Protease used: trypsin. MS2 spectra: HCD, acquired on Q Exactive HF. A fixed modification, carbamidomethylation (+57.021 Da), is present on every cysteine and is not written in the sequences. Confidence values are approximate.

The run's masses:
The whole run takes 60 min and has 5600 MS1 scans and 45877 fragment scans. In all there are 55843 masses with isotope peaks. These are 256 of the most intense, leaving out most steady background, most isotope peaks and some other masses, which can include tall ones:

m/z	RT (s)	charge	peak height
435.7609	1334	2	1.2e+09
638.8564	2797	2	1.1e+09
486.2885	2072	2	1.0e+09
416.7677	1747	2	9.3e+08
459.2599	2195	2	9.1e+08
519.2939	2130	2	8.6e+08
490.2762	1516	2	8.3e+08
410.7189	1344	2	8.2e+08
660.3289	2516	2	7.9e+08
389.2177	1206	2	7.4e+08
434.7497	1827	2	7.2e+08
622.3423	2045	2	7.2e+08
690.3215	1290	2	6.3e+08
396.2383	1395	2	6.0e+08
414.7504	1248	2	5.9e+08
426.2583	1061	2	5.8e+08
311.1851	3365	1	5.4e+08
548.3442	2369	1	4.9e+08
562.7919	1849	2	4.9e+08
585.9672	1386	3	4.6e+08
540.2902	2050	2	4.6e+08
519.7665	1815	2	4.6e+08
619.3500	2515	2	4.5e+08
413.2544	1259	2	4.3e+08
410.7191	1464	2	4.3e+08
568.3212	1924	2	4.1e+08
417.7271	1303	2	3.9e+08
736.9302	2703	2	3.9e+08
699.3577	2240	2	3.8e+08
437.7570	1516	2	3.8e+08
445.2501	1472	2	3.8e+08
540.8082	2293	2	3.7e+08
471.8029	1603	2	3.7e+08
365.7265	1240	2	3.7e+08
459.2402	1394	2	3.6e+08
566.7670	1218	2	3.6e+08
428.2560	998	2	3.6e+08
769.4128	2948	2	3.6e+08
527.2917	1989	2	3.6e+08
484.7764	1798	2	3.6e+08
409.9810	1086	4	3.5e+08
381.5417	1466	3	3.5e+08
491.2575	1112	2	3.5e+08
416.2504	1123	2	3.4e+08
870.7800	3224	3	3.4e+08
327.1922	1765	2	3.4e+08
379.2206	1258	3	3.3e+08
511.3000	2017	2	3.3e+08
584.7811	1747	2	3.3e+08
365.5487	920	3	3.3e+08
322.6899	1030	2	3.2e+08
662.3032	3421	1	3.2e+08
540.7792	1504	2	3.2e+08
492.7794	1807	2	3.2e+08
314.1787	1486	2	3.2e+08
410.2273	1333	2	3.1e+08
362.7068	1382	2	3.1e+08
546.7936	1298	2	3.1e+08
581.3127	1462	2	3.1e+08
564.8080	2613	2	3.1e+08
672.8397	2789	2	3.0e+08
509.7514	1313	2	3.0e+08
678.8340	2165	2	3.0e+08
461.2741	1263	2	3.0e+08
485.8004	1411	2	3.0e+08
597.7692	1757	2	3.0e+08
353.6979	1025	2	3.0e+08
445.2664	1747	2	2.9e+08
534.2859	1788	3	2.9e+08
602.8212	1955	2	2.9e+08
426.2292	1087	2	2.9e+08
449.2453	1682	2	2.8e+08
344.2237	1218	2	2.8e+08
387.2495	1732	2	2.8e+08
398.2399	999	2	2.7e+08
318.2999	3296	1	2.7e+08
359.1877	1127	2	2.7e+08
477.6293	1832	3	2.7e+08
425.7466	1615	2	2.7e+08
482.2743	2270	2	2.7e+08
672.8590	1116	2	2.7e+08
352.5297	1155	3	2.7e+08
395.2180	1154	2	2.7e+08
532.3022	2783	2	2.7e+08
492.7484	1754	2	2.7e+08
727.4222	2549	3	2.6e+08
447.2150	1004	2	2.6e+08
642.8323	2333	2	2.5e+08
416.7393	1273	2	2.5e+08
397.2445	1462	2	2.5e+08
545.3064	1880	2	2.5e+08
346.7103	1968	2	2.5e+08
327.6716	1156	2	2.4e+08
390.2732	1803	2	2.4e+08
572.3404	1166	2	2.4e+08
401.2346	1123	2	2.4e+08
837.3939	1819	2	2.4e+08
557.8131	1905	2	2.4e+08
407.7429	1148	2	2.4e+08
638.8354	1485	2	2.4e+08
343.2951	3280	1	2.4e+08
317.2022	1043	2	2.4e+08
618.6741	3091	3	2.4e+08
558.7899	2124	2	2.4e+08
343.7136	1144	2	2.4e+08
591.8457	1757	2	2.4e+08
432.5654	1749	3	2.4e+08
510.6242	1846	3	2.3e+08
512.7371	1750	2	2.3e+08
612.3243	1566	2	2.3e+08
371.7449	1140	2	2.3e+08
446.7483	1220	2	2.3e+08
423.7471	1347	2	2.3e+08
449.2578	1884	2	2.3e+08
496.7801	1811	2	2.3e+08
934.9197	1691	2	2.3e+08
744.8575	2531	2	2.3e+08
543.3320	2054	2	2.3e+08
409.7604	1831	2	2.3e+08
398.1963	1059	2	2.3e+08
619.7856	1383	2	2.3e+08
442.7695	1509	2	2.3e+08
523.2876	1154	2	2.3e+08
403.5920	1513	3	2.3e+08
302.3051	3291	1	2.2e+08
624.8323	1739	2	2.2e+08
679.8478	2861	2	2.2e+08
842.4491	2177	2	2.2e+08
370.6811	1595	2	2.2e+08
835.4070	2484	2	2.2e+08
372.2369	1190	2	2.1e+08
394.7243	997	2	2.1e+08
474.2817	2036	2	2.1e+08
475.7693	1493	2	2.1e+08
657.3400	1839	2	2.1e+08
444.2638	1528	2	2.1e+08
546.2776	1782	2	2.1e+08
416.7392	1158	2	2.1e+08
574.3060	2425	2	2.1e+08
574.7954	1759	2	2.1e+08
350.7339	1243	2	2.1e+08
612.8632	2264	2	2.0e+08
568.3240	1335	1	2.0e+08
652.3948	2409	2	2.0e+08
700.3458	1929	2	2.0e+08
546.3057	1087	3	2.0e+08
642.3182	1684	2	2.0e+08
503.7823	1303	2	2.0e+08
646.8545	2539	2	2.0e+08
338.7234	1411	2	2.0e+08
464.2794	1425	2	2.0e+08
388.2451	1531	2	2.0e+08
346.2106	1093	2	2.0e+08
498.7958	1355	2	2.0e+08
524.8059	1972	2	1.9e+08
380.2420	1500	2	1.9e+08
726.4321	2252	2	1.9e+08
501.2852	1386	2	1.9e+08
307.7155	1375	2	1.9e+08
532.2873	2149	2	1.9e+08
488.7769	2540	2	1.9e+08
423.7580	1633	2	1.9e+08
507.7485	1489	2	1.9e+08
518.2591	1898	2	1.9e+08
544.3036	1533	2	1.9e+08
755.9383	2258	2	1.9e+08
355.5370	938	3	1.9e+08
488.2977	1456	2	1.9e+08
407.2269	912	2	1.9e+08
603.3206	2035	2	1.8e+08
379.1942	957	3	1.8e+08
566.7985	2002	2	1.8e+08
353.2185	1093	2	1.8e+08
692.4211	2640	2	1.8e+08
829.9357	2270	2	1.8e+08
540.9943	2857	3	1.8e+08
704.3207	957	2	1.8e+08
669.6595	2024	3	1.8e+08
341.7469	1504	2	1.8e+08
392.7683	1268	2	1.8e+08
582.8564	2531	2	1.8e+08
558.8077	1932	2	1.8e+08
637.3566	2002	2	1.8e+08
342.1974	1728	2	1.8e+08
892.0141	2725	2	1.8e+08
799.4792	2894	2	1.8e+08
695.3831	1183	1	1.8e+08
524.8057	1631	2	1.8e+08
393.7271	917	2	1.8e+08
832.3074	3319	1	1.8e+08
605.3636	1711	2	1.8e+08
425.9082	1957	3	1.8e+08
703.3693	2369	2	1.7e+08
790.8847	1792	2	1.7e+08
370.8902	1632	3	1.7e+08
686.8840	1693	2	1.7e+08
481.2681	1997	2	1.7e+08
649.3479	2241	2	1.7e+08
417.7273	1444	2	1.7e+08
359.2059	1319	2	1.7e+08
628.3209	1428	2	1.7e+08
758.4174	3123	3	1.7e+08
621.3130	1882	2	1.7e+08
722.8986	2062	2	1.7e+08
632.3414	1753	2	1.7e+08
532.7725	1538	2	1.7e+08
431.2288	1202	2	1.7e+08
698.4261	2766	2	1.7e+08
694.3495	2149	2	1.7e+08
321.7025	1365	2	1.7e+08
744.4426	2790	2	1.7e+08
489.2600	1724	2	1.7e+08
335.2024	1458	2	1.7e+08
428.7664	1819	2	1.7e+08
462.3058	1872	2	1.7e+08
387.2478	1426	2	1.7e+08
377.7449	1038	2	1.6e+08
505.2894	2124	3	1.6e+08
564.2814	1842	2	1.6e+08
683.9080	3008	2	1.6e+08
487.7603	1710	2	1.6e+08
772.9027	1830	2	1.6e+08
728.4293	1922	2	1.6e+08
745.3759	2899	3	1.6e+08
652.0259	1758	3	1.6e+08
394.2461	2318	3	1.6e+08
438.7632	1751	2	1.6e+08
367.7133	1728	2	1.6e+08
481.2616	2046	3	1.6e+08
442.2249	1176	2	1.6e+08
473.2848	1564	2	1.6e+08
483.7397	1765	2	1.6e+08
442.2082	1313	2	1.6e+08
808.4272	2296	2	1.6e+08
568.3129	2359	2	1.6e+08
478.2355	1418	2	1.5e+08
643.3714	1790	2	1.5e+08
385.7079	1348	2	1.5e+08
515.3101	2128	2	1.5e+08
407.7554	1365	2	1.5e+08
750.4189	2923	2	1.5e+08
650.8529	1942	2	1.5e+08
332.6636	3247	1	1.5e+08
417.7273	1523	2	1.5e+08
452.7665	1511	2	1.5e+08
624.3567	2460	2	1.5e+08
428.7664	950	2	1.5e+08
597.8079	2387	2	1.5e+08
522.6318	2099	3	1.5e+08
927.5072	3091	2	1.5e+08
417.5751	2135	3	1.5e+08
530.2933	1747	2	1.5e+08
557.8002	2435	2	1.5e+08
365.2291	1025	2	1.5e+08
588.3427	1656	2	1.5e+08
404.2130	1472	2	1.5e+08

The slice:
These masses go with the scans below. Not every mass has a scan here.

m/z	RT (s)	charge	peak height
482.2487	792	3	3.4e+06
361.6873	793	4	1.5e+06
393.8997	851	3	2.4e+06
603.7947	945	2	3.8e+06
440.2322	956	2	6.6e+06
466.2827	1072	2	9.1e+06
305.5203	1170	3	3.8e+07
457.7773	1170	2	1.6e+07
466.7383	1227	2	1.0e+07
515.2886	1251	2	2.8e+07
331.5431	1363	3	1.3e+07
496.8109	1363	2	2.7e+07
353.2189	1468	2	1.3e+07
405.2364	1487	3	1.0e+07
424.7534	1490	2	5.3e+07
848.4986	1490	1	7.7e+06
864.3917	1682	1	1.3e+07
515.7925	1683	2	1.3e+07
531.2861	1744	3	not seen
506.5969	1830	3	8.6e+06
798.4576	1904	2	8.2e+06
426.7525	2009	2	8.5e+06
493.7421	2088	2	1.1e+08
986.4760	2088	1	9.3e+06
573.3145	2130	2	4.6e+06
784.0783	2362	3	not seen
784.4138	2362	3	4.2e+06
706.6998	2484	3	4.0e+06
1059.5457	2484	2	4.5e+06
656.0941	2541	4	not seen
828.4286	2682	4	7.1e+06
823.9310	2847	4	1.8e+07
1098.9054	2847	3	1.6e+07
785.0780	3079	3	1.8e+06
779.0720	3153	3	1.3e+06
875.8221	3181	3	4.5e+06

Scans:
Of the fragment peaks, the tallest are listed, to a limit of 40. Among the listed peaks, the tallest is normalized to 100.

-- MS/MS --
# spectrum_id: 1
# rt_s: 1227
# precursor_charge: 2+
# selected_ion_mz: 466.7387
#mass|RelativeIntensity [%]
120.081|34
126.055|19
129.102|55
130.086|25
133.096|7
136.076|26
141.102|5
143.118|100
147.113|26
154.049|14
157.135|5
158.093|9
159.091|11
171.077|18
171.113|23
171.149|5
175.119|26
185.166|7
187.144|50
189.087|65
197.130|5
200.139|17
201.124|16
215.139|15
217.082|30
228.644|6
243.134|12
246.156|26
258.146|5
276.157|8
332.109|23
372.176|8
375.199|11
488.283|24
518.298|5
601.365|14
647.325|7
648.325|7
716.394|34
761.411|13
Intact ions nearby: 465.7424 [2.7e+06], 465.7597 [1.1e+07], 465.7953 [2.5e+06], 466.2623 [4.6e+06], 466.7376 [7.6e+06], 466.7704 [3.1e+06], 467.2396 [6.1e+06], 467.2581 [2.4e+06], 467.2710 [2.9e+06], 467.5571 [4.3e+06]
Matched peaks: 175.12 y(1), 246.16 y(2), 375.20 y(3), 488.28 y(4), 601.37 y(5), 716.39 y(6), 217.08 b(2), 332.11 b(3), 158.09 y(1)-NH3, 189.09 a(2)
Possible peptides: {"SEDILEAR": 0.95}

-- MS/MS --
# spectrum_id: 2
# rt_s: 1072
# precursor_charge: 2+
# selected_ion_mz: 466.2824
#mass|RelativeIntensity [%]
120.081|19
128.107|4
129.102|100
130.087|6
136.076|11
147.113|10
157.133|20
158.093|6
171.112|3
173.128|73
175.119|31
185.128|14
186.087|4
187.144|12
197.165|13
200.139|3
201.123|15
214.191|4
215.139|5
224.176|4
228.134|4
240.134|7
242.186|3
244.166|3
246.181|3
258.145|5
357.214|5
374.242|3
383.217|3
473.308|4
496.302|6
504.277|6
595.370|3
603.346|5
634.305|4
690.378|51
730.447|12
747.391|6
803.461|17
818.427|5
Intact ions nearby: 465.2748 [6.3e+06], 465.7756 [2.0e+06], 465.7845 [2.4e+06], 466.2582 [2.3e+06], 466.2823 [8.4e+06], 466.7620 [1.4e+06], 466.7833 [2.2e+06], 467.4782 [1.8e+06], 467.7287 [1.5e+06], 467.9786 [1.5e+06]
Matched peaks: 147.11 y(1), 603.35 y(5), 690.38 y(6), 803.46 y(7), 242.19 b(2), 129.10 y(1)-H2O, 130.09 y(1)-NH3, 258.15 y(2)-NH3, 224.18 b(2)-H2O, 214.19 a(2)
Possible peptides: {"KLSAKEQK": 0.80}

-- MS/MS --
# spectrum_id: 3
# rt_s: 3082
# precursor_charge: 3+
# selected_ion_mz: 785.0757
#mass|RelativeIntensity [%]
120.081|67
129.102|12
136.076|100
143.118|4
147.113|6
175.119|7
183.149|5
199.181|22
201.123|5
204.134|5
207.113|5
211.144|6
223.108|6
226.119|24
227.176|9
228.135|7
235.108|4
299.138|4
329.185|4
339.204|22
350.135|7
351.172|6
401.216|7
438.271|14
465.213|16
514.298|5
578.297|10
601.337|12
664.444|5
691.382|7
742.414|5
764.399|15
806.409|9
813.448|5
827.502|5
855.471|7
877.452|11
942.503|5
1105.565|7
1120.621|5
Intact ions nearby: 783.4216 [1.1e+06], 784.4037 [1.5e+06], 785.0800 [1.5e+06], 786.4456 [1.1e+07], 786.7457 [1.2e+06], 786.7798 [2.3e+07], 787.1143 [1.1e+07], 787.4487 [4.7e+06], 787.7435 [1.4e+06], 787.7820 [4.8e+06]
Matched peaks: 147.11 y(1), 204.13 y(2), 351.17 y(3), 465.21 y(4), 578.30 y(5), 691.38 y(6), 806.41 y(7), 877.45 y(8), 227.18 b(2), 664.44 b(6), 827.50 b(7), 129.10 y(1)-H2O, 401.22 y(4)-CH4SO, 514.30 y(5)-CH4SO, 742.41 y(7)-CH4SO, 813.45 y(8)-CH4SO, 199.18 a(2), 183.15 internal-LP-CO, 207.11 internal-FS-CO, 211.14 internal-LP, 226.12 internal-PQ, 228.14 internal-IN, 235.11 internal-FS, 339.20 internal-LPQ, 350.14 internal-YAD, 438.27 internal-PQIV, 601.34 internal-PQIVY, 764.40 internal-PQIVYY, 120.08 immonium F, 136.08 immonium Y
Possible peptides: {"LLPQIVYYFSSYADLINM[Oxidation]GK with an M+2 precursor": 0.99}

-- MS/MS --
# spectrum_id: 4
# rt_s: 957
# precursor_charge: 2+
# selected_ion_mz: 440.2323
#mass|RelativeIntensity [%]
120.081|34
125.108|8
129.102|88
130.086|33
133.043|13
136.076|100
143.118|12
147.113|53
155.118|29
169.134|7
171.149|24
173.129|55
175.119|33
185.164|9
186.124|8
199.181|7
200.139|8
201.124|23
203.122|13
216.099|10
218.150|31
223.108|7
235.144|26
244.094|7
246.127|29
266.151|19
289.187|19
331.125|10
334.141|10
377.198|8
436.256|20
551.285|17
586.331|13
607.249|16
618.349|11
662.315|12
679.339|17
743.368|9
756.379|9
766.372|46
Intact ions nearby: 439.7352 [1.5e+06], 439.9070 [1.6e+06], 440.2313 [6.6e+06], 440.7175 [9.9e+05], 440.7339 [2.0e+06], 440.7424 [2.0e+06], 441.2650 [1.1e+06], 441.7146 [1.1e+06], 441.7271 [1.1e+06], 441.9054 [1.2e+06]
Matched peaks: 147.11 y(1), 218.15 y(2), 289.19 y(3), 436.26 y(4), 551.29 y(5), 679.34 y(6), 766.37 y(7), 201.12 b(2), 662.32 b(6), 129.10 y(1)-H2O, 130.09 y(1)-NH3, 200.14 y(2)-H2O, 173.13 a(2), 331.13 internal-SQD, 334.14 internal-DFA, 120.08 immonium F
Possible peptides: {"LSQDFAAK": 0.99}

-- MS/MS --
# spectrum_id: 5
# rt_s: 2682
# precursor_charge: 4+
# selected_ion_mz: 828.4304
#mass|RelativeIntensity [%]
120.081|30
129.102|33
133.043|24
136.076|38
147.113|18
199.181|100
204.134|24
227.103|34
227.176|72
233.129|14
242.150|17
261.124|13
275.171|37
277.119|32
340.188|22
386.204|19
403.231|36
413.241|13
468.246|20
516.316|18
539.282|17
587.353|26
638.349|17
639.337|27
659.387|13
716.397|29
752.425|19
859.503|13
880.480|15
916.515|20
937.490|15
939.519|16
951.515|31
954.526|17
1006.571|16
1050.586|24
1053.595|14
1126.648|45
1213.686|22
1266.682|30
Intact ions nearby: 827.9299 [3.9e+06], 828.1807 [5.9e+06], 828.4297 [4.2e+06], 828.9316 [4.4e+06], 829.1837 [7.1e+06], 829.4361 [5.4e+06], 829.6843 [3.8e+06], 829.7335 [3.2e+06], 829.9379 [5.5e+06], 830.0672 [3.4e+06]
Matched peaks: 147.11 y(1), 204.13 y(2), 275.17 y(3), 403.23 y(4), 516.32 y(5), 587.35 y(6), 716.40 y(7), 916.52 y(9), 1126.65 y(11), 1213.69 y(12), 227.18 b(2), 413.24 b(4), 639.34 b(6), 752.43 b(7), 880.48 b(8), 951.52 b(9), 1050.59 b(10), 129.10 y(1)-H2O, 386.20 y(4)-NH3, 199.18 a(2), 227.10 internal-PE, 242.15 internal-IQ, 340.19 internal-PEI, 468.25 internal-PEIQ, 539.28 internal-PEIQA, 638.35 internal-PEIQAV, 133.04 immonium C(cam)
Possible peptides: {"ILADPEIQAVLICASTDM[Oxidation]HSPLSIEAIQAGK with an M+3 precursor": 0.98}

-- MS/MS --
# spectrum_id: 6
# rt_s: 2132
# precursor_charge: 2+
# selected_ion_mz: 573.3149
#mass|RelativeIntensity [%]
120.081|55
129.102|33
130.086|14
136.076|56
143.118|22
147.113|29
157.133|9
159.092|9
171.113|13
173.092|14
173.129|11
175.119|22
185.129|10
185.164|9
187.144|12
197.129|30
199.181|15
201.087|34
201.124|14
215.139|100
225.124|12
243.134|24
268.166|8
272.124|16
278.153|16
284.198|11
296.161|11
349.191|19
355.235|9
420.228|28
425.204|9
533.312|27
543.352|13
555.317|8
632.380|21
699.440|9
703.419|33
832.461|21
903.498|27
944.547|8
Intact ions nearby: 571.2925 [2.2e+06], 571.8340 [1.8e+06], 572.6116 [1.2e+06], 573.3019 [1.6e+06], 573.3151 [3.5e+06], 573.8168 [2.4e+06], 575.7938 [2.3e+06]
Matched peaks: 147.11 y(1), 278.15 y(2), 349.19 y(3), 420.23 y(4), 533.31 y(5), 632.38 y(6), 703.42 y(7), 832.46 y(8), 903.50 y(9), 243.13 b(2), 129.10 y(1)-H2O, 130.09 y(1)-NH3, 225.12 b(2)-H2O, 296.16 b(3)-H2O, 425.20 b(4)-H2O, 215.14 a(2), 143.12 internal-AV-CO, 157.13 internal-LA-CO, 171.11 internal-AV, 173.09 internal-AE-CO, 185.13 internal-LA, 201.09 internal-AE, 272.12 internal-AEA, 284.20 internal-AVI, 355.24 internal-AVIA
Possible peptides: {"ELAEAVIAAMK": 0.99}

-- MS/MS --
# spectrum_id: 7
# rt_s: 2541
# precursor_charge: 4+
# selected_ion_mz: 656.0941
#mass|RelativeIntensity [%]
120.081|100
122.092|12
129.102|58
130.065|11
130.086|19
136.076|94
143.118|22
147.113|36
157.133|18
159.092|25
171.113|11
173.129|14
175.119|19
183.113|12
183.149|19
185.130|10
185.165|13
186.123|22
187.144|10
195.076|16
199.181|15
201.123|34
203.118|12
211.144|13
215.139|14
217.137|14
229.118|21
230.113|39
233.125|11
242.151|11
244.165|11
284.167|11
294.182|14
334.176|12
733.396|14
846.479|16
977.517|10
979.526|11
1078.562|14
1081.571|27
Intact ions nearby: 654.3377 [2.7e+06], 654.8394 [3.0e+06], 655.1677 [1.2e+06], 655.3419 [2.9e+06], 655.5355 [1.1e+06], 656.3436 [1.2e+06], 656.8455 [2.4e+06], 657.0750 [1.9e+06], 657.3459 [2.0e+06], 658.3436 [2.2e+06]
Matched peaks: 147.11 y(1), 284.17 y(2), 1081.57 y(19)²⁺, 129.10 y(1)-H2O, 130.09 y(1)-NH3, 979.53 b(18)-H2O²⁺, 120.08 immonium F, 136.08 immonium Y
Possible peptides: {"QFAIVDAGMTDLIRPALYQAYHK": 0.60}

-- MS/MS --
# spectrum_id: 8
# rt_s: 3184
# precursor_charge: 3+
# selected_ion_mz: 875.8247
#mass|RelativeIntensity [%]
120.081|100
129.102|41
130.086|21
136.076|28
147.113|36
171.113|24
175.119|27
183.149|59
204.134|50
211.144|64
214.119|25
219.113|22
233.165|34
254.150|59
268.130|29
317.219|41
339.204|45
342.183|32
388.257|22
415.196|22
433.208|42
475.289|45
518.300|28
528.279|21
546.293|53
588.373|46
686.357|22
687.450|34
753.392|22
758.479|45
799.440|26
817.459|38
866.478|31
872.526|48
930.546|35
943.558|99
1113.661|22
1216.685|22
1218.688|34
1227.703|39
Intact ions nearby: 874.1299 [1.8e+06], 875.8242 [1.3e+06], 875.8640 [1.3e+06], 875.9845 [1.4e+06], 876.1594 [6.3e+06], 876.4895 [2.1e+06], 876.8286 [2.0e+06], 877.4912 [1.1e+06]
Matched peaks: 147.11 y(1), 204.13 y(2), 317.22 y(3), 388.26 y(4), 475.29 y(5), 588.37 y(6), 758.48 y(8), 872.53 y(9), 943.56 y(10), 1227.70 y(13), 129.10 y(1)-H2O, 130.09 y(1)-NH3, 254.15 b(3)-H2O, 686.36 b(7)-H2O, 799.44 b(8)-H2O, 171.11 internal-AV, 183.15 internal-IP-CO, 211.14 internal-IP, 214.12 internal-GVG, 339.20 internal-PLQ, 433.21 internal-PSTF, 546.29 internal-PSTFL, 120.08 immonium F
Possible peptides: {"GTIPSTFLPLQSGVGNIANAVLSALGK": 0.90}

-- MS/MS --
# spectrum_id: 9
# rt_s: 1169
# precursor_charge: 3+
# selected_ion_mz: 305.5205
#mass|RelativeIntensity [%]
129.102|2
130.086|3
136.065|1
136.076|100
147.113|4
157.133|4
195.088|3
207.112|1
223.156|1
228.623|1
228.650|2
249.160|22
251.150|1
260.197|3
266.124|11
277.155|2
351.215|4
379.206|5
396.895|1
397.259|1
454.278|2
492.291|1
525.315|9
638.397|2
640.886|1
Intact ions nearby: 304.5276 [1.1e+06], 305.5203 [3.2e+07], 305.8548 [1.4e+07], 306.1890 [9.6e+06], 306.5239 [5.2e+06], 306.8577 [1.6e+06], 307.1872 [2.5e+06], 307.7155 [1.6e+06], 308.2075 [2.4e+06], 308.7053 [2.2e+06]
Matched peaks: 147.11 y(1), 260.20 y(2), 397.26 y(3), 454.28 y(4), 525.32 y(5), 638.40 y(6), 277.16 b(2), 129.10 y(1)-H2O, 130.09 y(1)-NH3, 249.16 a(2), 195.09 internal-GH, 223.16 internal-HI-CO, 251.15 internal-HI, 266.12 internal-AGH, 379.21 internal-LAGH, 136.08 immonium Y
Possible peptides: {"IYLAGHIK": 0.50, "LYLAGHIK": 0.50}
The sequence fits with Ile and with Leu.

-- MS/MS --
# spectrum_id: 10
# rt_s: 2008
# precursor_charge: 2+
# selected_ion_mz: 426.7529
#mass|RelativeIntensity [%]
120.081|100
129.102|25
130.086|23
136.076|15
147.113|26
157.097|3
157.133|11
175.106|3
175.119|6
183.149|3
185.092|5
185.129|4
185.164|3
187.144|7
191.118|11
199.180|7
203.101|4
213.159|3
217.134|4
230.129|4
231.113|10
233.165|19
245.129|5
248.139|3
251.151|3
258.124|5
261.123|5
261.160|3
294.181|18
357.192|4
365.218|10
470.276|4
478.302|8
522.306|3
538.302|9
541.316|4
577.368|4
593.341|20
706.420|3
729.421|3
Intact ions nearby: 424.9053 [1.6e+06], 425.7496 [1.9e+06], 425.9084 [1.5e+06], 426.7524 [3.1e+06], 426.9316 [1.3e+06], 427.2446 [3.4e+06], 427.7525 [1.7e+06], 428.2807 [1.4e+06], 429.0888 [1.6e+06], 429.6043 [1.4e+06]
Matched peaks: 147.11 y(1), 294.18 y(2), 365.22 y(3), 478.30 y(4), 577.37 y(5), 129.10 y(1)-H2O, 130.09 y(1)-NH3, 258.12 b(2)-H2O, 357.19 b(3)-H2O, 470.28 b(4)-H2O, 541.32 b(5)-H2O, 248.14 a(2), 157.13 internal-LA-CO, 185.13 internal-LA, 185.16 internal-VL-CO, 213.16 internal-VL, 120.08 immonium F
Possible peptides: {"QFVLAFK": 0.99}

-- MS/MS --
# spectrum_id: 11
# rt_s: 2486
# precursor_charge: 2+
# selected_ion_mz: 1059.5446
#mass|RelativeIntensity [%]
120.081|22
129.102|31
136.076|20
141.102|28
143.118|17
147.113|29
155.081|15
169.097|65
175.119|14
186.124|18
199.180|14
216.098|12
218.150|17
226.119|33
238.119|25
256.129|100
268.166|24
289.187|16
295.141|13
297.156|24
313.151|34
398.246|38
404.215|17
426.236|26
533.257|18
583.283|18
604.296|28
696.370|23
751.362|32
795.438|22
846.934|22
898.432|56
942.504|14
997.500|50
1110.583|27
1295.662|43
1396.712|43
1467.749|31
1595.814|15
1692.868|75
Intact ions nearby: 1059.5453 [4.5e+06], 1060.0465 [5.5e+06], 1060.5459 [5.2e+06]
Matched peaks: no ion series assigned
Possible peptides: no peptide assigned

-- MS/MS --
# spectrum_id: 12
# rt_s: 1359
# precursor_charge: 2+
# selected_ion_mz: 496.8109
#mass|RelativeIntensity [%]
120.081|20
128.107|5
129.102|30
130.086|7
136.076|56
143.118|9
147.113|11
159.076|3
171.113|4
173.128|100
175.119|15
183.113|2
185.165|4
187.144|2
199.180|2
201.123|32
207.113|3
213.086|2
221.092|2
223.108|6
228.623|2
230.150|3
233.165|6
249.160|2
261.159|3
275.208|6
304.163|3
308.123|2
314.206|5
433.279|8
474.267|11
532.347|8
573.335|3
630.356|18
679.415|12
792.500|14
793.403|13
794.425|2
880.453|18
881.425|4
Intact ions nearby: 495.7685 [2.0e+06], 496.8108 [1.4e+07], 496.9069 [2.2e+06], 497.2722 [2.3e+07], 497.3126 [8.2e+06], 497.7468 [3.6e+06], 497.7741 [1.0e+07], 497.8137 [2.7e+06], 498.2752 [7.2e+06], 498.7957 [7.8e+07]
Matched peaks: 147.11 y(1), 275.21 y(2), 433.28 y(4), 532.35 y(5), 679.42 y(6), 792.50 y(7), 201.12 b(2), 314.21 b(3), 129.10 y(1)-H2O, 130.09 y(1)-NH3, 183.11 b(2)-H2O, 173.13 a(2), 159.08 internal-GT, 230.15 internal-TK, 233.17 internal-LF-CO, 261.16 internal-LF, 304.16 internal-FVG, 120.08 immonium F
Possible peptides: {"SILFVGTKK": 0.99}

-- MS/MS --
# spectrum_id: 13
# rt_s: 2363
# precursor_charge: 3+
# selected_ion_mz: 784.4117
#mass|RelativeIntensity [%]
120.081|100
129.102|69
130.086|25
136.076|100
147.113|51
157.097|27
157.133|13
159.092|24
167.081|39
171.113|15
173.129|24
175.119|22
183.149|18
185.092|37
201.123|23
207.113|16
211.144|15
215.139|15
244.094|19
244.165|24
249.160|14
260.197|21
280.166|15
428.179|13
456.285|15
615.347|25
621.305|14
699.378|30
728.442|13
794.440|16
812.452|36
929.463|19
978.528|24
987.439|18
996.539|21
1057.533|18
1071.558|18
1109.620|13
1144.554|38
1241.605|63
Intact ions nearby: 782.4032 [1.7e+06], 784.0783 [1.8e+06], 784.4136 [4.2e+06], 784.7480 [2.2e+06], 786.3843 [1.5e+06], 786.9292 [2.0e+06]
Matched peaks: 147.11 y(1), 260.20 y(2), 929.46 y(7), 1144.55 y(9), 1241.61 y(10), 621.31 y(10)²⁺, 244.09 b(2), 812.45 b(7), 996.54 b(9), 1109.62 b(10), 129.10 y(1)-H2O, 130.09 y(1)-NH3, 794.44 b(7)-H2O, 978.53 b(9)-H2O, 157.10 internal-PS-CO, 167.08 internal-PS-H2O, 173.13 internal-SL-CO, 183.15 internal-LP-CO, 185.09 internal-PS, 201.12 internal-SL, 211.14 internal-LP, 428.18 internal-PSQD, 456.29 internal-IKDV, 136.08 immonium Y
Possible peptides: {"ENIKDVLPSLPSQDDYYLLK with an M+1 precursor": 0.99}

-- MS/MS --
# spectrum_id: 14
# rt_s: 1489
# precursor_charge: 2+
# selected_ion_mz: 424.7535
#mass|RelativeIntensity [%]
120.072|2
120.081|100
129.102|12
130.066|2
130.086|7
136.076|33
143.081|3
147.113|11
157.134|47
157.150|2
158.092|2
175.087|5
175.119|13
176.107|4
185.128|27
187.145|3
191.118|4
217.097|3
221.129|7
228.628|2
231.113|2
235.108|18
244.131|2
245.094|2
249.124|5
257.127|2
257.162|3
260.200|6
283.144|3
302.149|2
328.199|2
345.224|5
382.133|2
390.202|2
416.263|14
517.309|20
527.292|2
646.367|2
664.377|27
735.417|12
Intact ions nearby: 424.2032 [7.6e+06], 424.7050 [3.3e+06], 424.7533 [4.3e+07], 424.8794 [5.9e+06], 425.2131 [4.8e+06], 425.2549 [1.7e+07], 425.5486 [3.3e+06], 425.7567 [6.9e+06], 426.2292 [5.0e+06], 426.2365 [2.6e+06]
Matched peaks: 175.12 y(1), 345.22 y(3), 416.26 y(4), 517.31 y(5), 664.38 y(6), 735.42 y(7), 185.13 b(2), 158.09 y(1)-NH3, 328.20 y(3)-NH3, 646.37 y(6)-H2O, 157.13 a(2), 221.13 internal-FT-CO, 231.11 internal-FT-H2O, 249.12 internal-FT, 120.08 immonium F
Possible peptides: {"LAFTAGIR": 0.95}

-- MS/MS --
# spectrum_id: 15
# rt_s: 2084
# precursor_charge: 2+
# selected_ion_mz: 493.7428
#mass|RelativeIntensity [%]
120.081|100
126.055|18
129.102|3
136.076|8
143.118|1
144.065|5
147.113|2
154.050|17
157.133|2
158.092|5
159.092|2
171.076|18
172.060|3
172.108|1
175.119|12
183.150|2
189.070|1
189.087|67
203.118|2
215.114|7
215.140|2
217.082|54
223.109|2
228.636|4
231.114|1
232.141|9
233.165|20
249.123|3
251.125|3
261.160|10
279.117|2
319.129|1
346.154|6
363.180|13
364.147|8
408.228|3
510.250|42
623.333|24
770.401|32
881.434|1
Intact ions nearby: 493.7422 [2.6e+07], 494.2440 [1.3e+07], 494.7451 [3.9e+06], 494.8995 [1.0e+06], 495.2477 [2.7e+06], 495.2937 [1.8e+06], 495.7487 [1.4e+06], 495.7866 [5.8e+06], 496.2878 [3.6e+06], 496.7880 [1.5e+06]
Matched peaks: 175.12 y(1), 232.14 y(2), 363.18 y(3), 510.25 y(4), 623.33 y(5), 770.40 y(6), 217.08 b(2), 364.15 b(3), 158.09 y(1)-NH3, 215.11 y(2)-NH3, 346.15 y(3)-NH3, 881.43 y(7)-H2O, 189.09 a(2), 189.07 internal-MG, 233.17 internal-FL-CO, 261.16 internal-FL, 279.12 internal-FM, 408.23 internal-FLF, 120.08 immonium F
Possible peptides: {"SEFLFMGR": 0.99}

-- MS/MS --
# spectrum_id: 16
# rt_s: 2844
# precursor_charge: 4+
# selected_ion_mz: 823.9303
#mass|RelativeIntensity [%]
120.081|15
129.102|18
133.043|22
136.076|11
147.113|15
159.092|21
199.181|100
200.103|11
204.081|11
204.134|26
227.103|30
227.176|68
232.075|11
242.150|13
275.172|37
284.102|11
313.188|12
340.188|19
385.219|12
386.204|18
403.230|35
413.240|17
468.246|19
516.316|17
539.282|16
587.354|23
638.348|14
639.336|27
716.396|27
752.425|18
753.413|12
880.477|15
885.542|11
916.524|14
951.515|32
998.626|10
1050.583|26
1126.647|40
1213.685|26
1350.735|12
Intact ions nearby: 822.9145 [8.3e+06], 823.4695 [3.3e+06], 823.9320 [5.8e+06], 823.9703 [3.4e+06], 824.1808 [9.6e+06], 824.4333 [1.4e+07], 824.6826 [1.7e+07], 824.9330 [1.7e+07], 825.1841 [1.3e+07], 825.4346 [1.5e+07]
Matched peaks: 147.11 y(1), 204.13 y(2), 275.17 y(3), 403.23 y(4), 516.32 y(5), 587.35 y(6), 716.40 y(7), 1126.65 y(11), 1213.69 y(12), 1350.74 y(13), 227.18 b(2), 413.24 b(4), 639.34 b(6), 752.43 b(7), 880.48 b(8), 951.52 b(9), 1050.58 b(10), 129.10 y(1)-H2O, 385.22 y(4)-H2O, 386.20 y(4)-NH3, 199.18 a(2), 200.10 internal-QA, 204.08 internal-CA-CO, 227.10 internal-PE, 232.08 internal-CA, 242.15 internal-IQ, 313.19 internal-IQA, 340.19 internal-PEI, 468.25 internal-PEIQ, 539.28 internal-PEIQA, 638.35 internal-PEIQAV, 133.04 immonium C(cam)
Possible peptides: {"ILADPEIQAVLICASTDMHSPLSIEAIQAGK with an M+1 precursor": 0.99}

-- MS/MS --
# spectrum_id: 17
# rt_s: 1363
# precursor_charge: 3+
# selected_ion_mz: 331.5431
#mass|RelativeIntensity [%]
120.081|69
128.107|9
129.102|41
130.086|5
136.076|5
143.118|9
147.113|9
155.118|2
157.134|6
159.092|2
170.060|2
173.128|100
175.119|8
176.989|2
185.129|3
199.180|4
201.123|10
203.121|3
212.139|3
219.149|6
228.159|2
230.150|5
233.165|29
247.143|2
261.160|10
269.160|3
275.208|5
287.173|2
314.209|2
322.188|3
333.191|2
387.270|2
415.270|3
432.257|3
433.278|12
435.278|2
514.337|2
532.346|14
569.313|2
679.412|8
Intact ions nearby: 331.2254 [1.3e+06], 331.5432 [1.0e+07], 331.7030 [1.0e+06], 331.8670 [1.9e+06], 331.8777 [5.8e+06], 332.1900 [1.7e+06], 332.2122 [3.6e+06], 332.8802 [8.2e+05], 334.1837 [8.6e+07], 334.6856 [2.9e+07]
Same neutral mass as scan 12, in a different charge state and at about the same time. Recurring here: that scan's b(2), b(3), y(1), y(2), y(4), y(5) and y(6).
Matched peaks: 147.11 y(1), 275.21 y(2), 433.28 y(4), 532.35 y(5), 679.41 y(6), 201.12 b(2), 314.21 b(3), 129.10 y(1)-H2O, 130.09 y(1)-NH3, 415.27 y(4)-H2O, 514.34 y(5)-H2O, 173.13 a(2), 212.14 internal-TK-H2O, 219.15 internal-FV-CO, 230.15 internal-TK, 233.17 internal-LF-CO, 247.14 internal-FV, 261.16 internal-LF, 269.16 internal-GTK-H2O, 287.17 internal-GTK, 120.08 immonium F
Possible peptides: {"SILFVGTKK": 0.99}

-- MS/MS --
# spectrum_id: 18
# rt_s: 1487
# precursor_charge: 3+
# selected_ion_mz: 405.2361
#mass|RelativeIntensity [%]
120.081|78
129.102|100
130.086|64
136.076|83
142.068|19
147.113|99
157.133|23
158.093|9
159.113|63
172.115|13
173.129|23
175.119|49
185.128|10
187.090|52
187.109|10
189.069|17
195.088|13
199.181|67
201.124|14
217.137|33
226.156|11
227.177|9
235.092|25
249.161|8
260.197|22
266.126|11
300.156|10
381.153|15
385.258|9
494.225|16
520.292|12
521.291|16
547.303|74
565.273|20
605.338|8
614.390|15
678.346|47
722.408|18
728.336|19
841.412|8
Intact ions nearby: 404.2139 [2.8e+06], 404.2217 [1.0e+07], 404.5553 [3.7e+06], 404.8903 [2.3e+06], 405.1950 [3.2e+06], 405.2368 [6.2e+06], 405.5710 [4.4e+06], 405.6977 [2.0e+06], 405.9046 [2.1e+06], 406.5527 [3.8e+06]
Matched peaks: 147.11 y(1), 260.20 y(2), 300.16 b(3), 565.27 b(5), 129.10 y(1)-H2O, 130.09 y(1)-NH3, 136.08 immonium Y
Possible peptides: {"GLEQHIIYLK": 0.85}

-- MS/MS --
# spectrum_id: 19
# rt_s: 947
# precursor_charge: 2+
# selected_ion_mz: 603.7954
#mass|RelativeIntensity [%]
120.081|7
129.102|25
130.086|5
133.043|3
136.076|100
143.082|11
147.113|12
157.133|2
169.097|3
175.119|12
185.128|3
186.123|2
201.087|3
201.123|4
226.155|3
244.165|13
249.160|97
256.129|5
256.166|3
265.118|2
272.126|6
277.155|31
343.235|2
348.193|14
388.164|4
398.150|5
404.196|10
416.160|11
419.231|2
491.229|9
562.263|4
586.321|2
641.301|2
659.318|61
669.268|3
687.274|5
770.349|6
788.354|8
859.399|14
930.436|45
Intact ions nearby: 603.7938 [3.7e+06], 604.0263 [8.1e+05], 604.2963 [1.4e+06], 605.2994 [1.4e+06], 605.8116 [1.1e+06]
Matched peaks: 147.11 y(1), 244.17 y(2), 404.20 y(3), 491.23 y(4), 562.26 y(5), 659.32 y(6), 788.35 y(7), 859.40 y(8), 930.44 y(9), 277.16 b(2), 348.19 b(3), 419.23 b(4), 129.10 y(1)-H2O, 130.09 y(1)-NH3, 226.16 y(2)-H2O, 770.35 y(7)-H2O, 249.16 a(2), 143.08 internal-AA, 157.13 internal-IA-CO, 169.10 internal-PA, 185.13 internal-IA, 201.09 internal-AE, 256.13 internal-PAS, 256.17 internal-IAA, 272.13 internal-AAE, 416.16 internal-PASC, 133.04 immonium C(cam), 136.08 immonium Y
Possible peptides: {"YIAAEPASCPK": 0.99}

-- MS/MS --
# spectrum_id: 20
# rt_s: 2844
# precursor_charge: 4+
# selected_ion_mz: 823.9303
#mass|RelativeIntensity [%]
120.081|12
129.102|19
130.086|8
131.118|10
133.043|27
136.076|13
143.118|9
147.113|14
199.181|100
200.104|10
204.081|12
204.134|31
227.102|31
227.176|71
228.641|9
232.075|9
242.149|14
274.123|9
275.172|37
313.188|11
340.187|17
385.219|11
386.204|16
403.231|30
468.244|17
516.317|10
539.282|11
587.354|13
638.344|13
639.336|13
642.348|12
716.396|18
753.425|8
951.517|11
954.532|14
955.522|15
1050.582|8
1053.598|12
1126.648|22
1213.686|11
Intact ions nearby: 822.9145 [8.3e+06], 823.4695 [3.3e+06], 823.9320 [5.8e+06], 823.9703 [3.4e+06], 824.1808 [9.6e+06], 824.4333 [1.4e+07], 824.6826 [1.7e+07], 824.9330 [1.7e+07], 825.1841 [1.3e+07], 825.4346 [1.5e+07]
Matched peaks: 147.11 y(1), 204.13 y(2), 275.17 y(3), 403.23 y(4), 516.32 y(5), 587.35 y(6), 716.40 y(7), 1126.65 y(11), 1213.69 y(12), 227.18 b(2), 639.34 b(6), 951.52 b(9), 1050.58 b(10), 129.10 y(1)-H2O, 130.09 y(1)-NH3, 385.22 y(4)-H2O, 386.20 y(4)-NH3, 199.18 a(2), 200.10 internal-QA, 204.08 internal-CA-CO, 227.10 internal-PE, 232.08 internal-CA, 242.15 internal-IQ, 274.12 internal-IC, 313.19 internal-IQA, 340.19 internal-PEI, 468.24 internal-PEIQ, 539.28 internal-PEIQA, 133.04 immonium C(cam)
Possible peptides: {"ILADPEIQAVLICASTDMHSPLSIEAIQAGK with an M+1 precursor": 0.90}

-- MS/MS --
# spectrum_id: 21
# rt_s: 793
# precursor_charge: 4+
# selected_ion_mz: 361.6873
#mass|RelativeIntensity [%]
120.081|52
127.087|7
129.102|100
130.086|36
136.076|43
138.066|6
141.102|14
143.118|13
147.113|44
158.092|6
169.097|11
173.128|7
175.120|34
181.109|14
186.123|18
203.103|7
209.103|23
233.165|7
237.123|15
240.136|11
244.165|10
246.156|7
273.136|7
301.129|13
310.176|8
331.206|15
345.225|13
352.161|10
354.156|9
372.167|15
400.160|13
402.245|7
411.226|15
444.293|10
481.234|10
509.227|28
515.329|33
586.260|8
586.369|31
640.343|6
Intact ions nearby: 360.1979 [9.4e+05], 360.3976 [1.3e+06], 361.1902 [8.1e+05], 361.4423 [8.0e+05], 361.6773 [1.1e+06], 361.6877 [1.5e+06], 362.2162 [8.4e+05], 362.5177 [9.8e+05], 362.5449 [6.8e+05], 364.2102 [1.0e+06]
Matched peaks: 147.11 y(1), 640.34 y(5), 129.10 y(1)-H2O, 130.09 y(1)-NH3
Possible peptides: {"MNVTTEKIENHK": 0.35}

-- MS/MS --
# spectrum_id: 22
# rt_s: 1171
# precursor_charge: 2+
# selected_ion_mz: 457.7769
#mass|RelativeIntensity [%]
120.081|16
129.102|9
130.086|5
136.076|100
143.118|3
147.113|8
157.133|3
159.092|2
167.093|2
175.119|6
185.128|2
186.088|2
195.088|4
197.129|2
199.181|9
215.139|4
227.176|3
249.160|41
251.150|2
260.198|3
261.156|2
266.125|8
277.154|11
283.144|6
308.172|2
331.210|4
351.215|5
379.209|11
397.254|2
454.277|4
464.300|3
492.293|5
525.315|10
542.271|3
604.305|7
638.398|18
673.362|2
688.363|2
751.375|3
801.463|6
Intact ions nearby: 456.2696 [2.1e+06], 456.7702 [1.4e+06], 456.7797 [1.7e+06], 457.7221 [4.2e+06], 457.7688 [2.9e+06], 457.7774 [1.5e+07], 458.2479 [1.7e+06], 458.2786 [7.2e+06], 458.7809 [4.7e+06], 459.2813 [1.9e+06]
Matched peaks: 147.11 y(1), 260.20 y(2), 397.25 y(3), 454.28 y(4), 525.32 y(5), 638.40 y(6), 801.46 y(7), 277.15 b(2), 129.10 y(1)-H2O, 130.09 y(1)-NH3, 249.16 a(2), 157.13 internal-LA-CO, 167.09 internal-GH-CO, 185.13 internal-LA, 195.09 internal-GH, 251.15 internal-HI, 266.13 internal-AGH, 308.17 internal-GHI, 379.21 internal-LAGH, 136.08 immonium Y
Possible peptides: {"IYLAGHIK": 0.50, "LYLAGHIK": 0.50}
The sequence fits with Ile and with Leu.

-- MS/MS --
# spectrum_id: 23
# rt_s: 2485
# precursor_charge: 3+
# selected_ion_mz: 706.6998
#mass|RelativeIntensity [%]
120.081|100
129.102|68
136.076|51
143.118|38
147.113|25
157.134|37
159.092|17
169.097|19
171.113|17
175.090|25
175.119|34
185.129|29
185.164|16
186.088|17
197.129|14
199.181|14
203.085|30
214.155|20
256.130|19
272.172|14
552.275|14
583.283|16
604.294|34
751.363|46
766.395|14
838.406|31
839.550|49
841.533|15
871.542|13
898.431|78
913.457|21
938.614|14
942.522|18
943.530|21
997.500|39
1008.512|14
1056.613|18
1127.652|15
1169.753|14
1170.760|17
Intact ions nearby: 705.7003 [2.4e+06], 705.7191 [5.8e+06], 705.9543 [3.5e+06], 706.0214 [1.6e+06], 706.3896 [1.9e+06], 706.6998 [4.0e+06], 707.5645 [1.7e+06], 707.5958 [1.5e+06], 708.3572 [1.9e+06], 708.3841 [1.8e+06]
Matched peaks: no ion series assigned
Possible peptides: unidentified

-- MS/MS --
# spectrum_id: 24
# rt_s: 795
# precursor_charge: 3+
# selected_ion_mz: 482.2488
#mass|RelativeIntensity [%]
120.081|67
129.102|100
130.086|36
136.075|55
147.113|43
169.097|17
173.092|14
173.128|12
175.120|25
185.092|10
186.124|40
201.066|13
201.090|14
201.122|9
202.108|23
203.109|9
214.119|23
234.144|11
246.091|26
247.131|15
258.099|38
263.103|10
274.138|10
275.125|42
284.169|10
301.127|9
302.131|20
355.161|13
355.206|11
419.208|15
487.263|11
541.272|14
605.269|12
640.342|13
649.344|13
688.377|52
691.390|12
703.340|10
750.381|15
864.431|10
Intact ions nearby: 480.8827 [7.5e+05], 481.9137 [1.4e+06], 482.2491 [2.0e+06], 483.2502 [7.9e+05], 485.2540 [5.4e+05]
Matched peaks: 147.11 y(1), 284.17 y(2), 640.34 y(5), 246.09 b(2), 129.10 y(1)-H2O, 130.09 y(1)-NH3
Possible peptides: {"MNVTTEKIENHK with an M+1 precursor": 0.70}

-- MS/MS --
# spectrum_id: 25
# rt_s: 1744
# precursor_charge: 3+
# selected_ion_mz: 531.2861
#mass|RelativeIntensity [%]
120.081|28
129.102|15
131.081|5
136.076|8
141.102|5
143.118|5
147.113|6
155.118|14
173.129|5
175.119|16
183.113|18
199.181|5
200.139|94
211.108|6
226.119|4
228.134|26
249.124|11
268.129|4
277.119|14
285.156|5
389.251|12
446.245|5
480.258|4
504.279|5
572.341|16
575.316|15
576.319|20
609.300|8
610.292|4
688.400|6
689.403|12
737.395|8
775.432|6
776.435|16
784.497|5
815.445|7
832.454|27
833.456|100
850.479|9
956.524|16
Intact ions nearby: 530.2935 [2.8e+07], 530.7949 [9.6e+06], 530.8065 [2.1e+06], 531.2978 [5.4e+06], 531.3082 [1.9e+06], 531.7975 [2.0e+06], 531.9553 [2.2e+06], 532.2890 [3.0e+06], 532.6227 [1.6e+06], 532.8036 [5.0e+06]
Matched peaks: 175.12 y(1), 480.26 y(4), 609.30 y(5), 737.40 y(6), 850.48 y(7), 833.46 y(7)-NH3, 131.08 a(2), 136.08 immonium Y
Possible peptides: {"GTIQNDILKEYAAR": 0.90}

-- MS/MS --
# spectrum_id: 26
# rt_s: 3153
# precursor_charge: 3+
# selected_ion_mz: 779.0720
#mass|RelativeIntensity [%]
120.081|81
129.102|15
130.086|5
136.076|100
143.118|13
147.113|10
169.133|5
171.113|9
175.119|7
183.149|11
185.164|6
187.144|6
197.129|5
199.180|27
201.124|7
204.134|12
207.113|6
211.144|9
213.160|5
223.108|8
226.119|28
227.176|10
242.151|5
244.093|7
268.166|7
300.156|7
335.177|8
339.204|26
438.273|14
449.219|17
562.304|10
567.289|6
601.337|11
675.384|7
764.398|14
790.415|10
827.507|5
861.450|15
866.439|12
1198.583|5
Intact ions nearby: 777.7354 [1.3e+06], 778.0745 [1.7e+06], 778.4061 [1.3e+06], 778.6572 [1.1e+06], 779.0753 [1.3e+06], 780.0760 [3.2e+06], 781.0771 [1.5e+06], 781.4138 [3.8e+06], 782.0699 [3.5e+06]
Matched peaks: 147.11 y(1), 204.13 y(2), 335.18 y(3), 449.22 y(4), 562.30 y(5), 675.38 y(6), 790.42 y(7), 861.45 y(8), 1198.58 y(11), 227.18 b(2), 827.51 b(7), 129.10 y(1)-H2O, 130.09 y(1)-NH3, 199.18 a(2), 183.15 internal-LP-CO, 185.16 internal-IV-CO, 211.14 internal-LP, 213.16 internal-IV, 226.12 internal-PQ, 242.15 internal-QI, 300.16 internal-ADL, 339.20 internal-LPQ, 438.27 internal-PQIV, 601.34 internal-PQIVY, 764.40 internal-PQIVYY, 120.08 immonium F, 136.08 immonium Y
Possible peptides: {"LLPQIVYYFSSYADLINMGK": 0.99}

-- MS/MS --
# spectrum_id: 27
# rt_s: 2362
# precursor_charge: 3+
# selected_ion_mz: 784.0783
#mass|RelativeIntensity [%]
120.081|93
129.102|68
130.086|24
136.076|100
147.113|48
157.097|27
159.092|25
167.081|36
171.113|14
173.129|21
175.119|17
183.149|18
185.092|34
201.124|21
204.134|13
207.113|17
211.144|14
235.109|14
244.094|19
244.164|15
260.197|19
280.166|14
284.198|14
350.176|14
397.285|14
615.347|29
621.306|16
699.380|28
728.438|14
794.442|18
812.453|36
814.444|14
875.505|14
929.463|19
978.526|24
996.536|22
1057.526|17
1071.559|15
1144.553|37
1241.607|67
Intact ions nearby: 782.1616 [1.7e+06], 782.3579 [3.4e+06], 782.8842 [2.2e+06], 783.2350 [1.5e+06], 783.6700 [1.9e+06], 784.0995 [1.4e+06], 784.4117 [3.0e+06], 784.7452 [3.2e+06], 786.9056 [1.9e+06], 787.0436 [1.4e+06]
Matched peaks: 147.11 y(1), 260.20 y(2), 814.44 y(6), 929.46 y(7), 1057.53 y(8), 1144.55 y(9), 1241.61 y(10), 621.31 y(10)²⁺, 244.09 b(2), 812.45 b(7), 996.54 b(9), 129.10 y(1)-H2O, 130.09 y(1)-NH3, 794.44 b(7)-H2O, 978.53 b(9)-H2O, 157.10 internal-PS-CO, 167.08 internal-PS-H2O, 173.13 internal-SL-CO, 183.15 internal-LP-CO, 185.09 internal-PS, 201.12 internal-SL, 211.14 internal-LP, 136.08 immonium Y
Possible peptides: {"ENIKDVLPSLPSQDDYYLLK": 0.99}

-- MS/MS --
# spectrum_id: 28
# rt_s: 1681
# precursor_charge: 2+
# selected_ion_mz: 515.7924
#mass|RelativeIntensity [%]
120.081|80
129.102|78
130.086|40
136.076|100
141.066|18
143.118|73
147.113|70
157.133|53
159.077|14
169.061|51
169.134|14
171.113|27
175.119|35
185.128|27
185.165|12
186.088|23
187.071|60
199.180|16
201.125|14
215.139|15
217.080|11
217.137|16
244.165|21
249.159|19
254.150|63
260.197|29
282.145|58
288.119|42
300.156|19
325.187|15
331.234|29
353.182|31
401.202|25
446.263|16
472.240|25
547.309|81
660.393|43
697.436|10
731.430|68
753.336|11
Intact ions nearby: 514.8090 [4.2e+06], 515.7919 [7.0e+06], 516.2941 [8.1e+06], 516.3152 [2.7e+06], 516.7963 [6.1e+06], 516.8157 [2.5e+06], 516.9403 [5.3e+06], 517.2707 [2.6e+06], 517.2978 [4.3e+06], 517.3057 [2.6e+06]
Matched peaks: 147.11 y(1), 260.20 y(2), 331.23 y(3), 446.26 y(4), 547.31 y(5), 660.39 y(6), 731.43 y(7), 187.07 b(2), 300.16 b(3), 129.10 y(1)-H2O, 130.09 y(1)-NH3, 169.06 b(2)-H2O, 282.15 b(3)-H2O, 353.18 b(4)-H2O, 159.08 a(2), 143.12 internal-GI-CO, 157.13 internal-IA-CO, 171.11 internal-GI, 185.13 internal-IA, 215.14 internal-IT, 217.08 internal-TD, 288.12 internal-TDA, 401.20 internal-AITD
Possible peptides: {"EGIAITDAIK": 0.99}

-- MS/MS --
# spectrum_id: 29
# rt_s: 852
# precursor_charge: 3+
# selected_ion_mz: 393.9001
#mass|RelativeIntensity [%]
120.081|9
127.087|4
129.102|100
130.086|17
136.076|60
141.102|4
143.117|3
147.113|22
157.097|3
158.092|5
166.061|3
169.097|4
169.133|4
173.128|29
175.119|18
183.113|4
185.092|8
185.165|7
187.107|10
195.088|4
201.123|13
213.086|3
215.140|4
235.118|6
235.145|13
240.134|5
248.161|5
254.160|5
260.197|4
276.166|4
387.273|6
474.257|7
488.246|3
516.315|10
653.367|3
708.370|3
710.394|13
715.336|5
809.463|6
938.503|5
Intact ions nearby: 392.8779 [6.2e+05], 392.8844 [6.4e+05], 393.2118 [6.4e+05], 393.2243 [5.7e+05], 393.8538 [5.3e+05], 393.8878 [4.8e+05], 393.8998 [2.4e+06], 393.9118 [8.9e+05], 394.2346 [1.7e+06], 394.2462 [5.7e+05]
Matched peaks: 175.12 y(1), 387.27 y(3), 516.32 y(4), 653.37 y(5), 710.39 y(6), 809.46 y(7), 938.50 y(8), 158.09 y(1)-NH3
Possible peptides: {"IKEVGHELVR": 0.99}

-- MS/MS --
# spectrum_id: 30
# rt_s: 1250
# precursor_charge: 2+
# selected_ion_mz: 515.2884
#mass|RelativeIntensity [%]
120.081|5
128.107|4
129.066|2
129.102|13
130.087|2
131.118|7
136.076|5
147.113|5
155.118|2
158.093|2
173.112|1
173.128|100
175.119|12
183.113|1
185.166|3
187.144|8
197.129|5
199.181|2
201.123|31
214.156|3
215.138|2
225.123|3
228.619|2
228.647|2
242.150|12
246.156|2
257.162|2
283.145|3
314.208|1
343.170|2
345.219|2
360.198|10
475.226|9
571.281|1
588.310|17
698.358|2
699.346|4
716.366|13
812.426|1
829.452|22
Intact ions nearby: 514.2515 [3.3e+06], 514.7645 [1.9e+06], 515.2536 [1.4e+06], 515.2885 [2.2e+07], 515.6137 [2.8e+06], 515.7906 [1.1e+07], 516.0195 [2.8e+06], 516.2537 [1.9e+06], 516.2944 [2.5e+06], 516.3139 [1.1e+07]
Matched peaks: 175.12 y(1), 246.16 y(2), 360.20 y(3), 475.23 y(4), 588.31 y(5), 716.37 y(6), 829.45 y(7), 201.12 b(2), 314.21 b(3), 158.09 y(1)-NH3, 343.17 y(3)-NH3, 571.28 y(5)-NH3, 698.36 y(6)-H2O, 699.35 y(6)-NH3, 812.43 y(7)-NH3, 183.11 b(2)-H2O, 173.13 a(2), 214.16 internal-LQ-CO, 242.15 internal-LQ
Possible peptides: {"TVLQIDNAR": 0.99}

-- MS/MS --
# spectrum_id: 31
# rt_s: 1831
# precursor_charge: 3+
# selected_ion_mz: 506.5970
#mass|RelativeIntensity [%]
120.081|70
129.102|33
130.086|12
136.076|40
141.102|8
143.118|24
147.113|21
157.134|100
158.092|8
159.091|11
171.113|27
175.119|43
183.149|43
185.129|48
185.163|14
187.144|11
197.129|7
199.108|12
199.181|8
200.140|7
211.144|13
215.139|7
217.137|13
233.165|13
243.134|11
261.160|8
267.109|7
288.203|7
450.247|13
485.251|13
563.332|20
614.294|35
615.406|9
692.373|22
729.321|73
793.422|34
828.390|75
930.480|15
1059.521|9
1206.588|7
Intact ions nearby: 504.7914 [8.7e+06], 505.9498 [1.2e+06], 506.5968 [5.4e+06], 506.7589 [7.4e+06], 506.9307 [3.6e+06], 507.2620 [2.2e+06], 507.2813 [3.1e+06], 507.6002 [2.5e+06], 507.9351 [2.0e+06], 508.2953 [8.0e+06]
Matched peaks: 175.12 y(1), 450.25 y(3), 563.33 y(4), 692.37 y(5), 793.42 y(6), 930.48 y(7), 1059.52 y(8), 1206.59 y(9), 199.11 b(2), 158.09 y(1)-NH3, 171.11 a(2), 120.08 immonium F
Possible peptides: {"TPIFEHTELFQR": 0.99}

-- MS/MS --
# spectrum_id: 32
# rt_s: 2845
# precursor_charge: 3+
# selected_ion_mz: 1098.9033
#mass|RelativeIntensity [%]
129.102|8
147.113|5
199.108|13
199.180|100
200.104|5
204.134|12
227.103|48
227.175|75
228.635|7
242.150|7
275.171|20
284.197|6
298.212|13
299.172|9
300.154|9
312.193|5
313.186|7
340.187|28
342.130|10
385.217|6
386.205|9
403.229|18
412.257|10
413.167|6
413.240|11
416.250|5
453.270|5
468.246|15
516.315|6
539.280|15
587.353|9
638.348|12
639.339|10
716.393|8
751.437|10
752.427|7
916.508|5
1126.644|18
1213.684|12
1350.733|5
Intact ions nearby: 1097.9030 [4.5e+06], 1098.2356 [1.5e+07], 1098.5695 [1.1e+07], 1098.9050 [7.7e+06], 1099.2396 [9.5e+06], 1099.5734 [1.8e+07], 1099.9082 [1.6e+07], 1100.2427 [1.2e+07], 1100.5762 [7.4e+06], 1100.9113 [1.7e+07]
Matched peaks: 147.11 y(1), 204.13 y(2), 275.17 y(3), 403.23 y(4), 516.32 y(5), 587.35 y(6), 716.39 y(7), 916.51 y(9), 1126.64 y(11), 1213.68 y(12), 1350.73 y(13), 227.18 b(2), 298.21 b(3), 413.24 b(4), 639.34 b(6), 752.43 b(7), 129.10 y(1)-H2O, 385.22 y(4)-H2O, 386.21 y(4)-NH3, 199.18 a(2), 199.11 internal-PE-CO, 200.10 internal-QA, 227.10 internal-PE, 242.15 internal-IQ, 284.20 internal-AVL, 299.17 internal-QAV, 300.15 internal-LAD, 313.19 internal-IQA, 340.19 internal-PEI, 342.13 internal-DPE, 412.26 internal-IQAV, 413.17 internal-ADPE, 468.25 internal-PEIQ, 539.28 internal-PEIQA, 638.35 internal-PEIQAV
Possible peptides: {"ILADPEIQAVLICASTDMHSPLSIEAIQAGK with an M+3 precursor": 0.90, "ILADPEIQ[Deamidated]AVLICASTDMHSPLSIEAIQAGK with an M+2 precursor": 0.10}
A deamidated peptide is hard to tell from a heavier isotope of the unmodified one.

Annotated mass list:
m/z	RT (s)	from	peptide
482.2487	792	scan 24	MNVTTEKIENHK with an M+1 precursor (uncertain)
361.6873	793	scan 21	MNVTTEKIENHK (only a guess)
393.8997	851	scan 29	IKEVGHELVR
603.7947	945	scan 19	YIAAEPASCPK
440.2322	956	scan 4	LSQDFAAK
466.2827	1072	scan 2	KLSAKEQK (uncertain)
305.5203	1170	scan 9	IYLAGHIK (I or L uncertain)
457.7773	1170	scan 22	IYLAGHIK (I or L uncertain)
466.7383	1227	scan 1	SEDILEAR
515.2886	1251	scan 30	TVLQIDNAR
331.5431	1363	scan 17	SILFVGTKK
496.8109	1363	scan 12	SILFVGTKK
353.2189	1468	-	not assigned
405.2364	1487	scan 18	GLEQHIIYLK
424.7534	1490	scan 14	LAFTAGIR
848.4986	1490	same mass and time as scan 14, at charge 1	LAFTAGIR
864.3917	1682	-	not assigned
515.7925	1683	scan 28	EGIAITDAIK
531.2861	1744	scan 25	GTIQNDILKEYAAR
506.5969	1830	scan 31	TPIFEHTELFQR
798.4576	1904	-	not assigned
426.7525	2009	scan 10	QFVLAFK
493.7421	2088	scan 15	SEFLFMGR
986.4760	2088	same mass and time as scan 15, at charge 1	SEFLFMGR
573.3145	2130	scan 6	ELAEAVIAAMK
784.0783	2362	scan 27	ENIKDVLPSLPSQDDYYLLK
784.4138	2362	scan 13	ENIKDVLPSLPSQDDYYLLK with an M+1 precursor
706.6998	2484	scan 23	not assigned
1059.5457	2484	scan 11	not assigned
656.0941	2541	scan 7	QFAIVDAGMTDLIRPALYQAYHK (uncertain)
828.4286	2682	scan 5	ILADPEIQAVLICASTDM[Oxidation]HSPLSIEAIQAGK with an M+3 precursor
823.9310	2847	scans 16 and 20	ILADPEIQAVLICASTDMHSPLSIEAIQAGK with an M+1 precursor
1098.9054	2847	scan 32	ILADPEIQAVLICASTDMHSPLSIEAIQAGK with an M+3 precursor
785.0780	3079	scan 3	LLPQIVYYFSSYADLINM[Oxidation]GK with an M+2 precursor
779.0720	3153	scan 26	LLPQIVYYFSSYADLINMGK
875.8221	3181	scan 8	GTIPSTFLPLQSGVGNIANAVLSALGK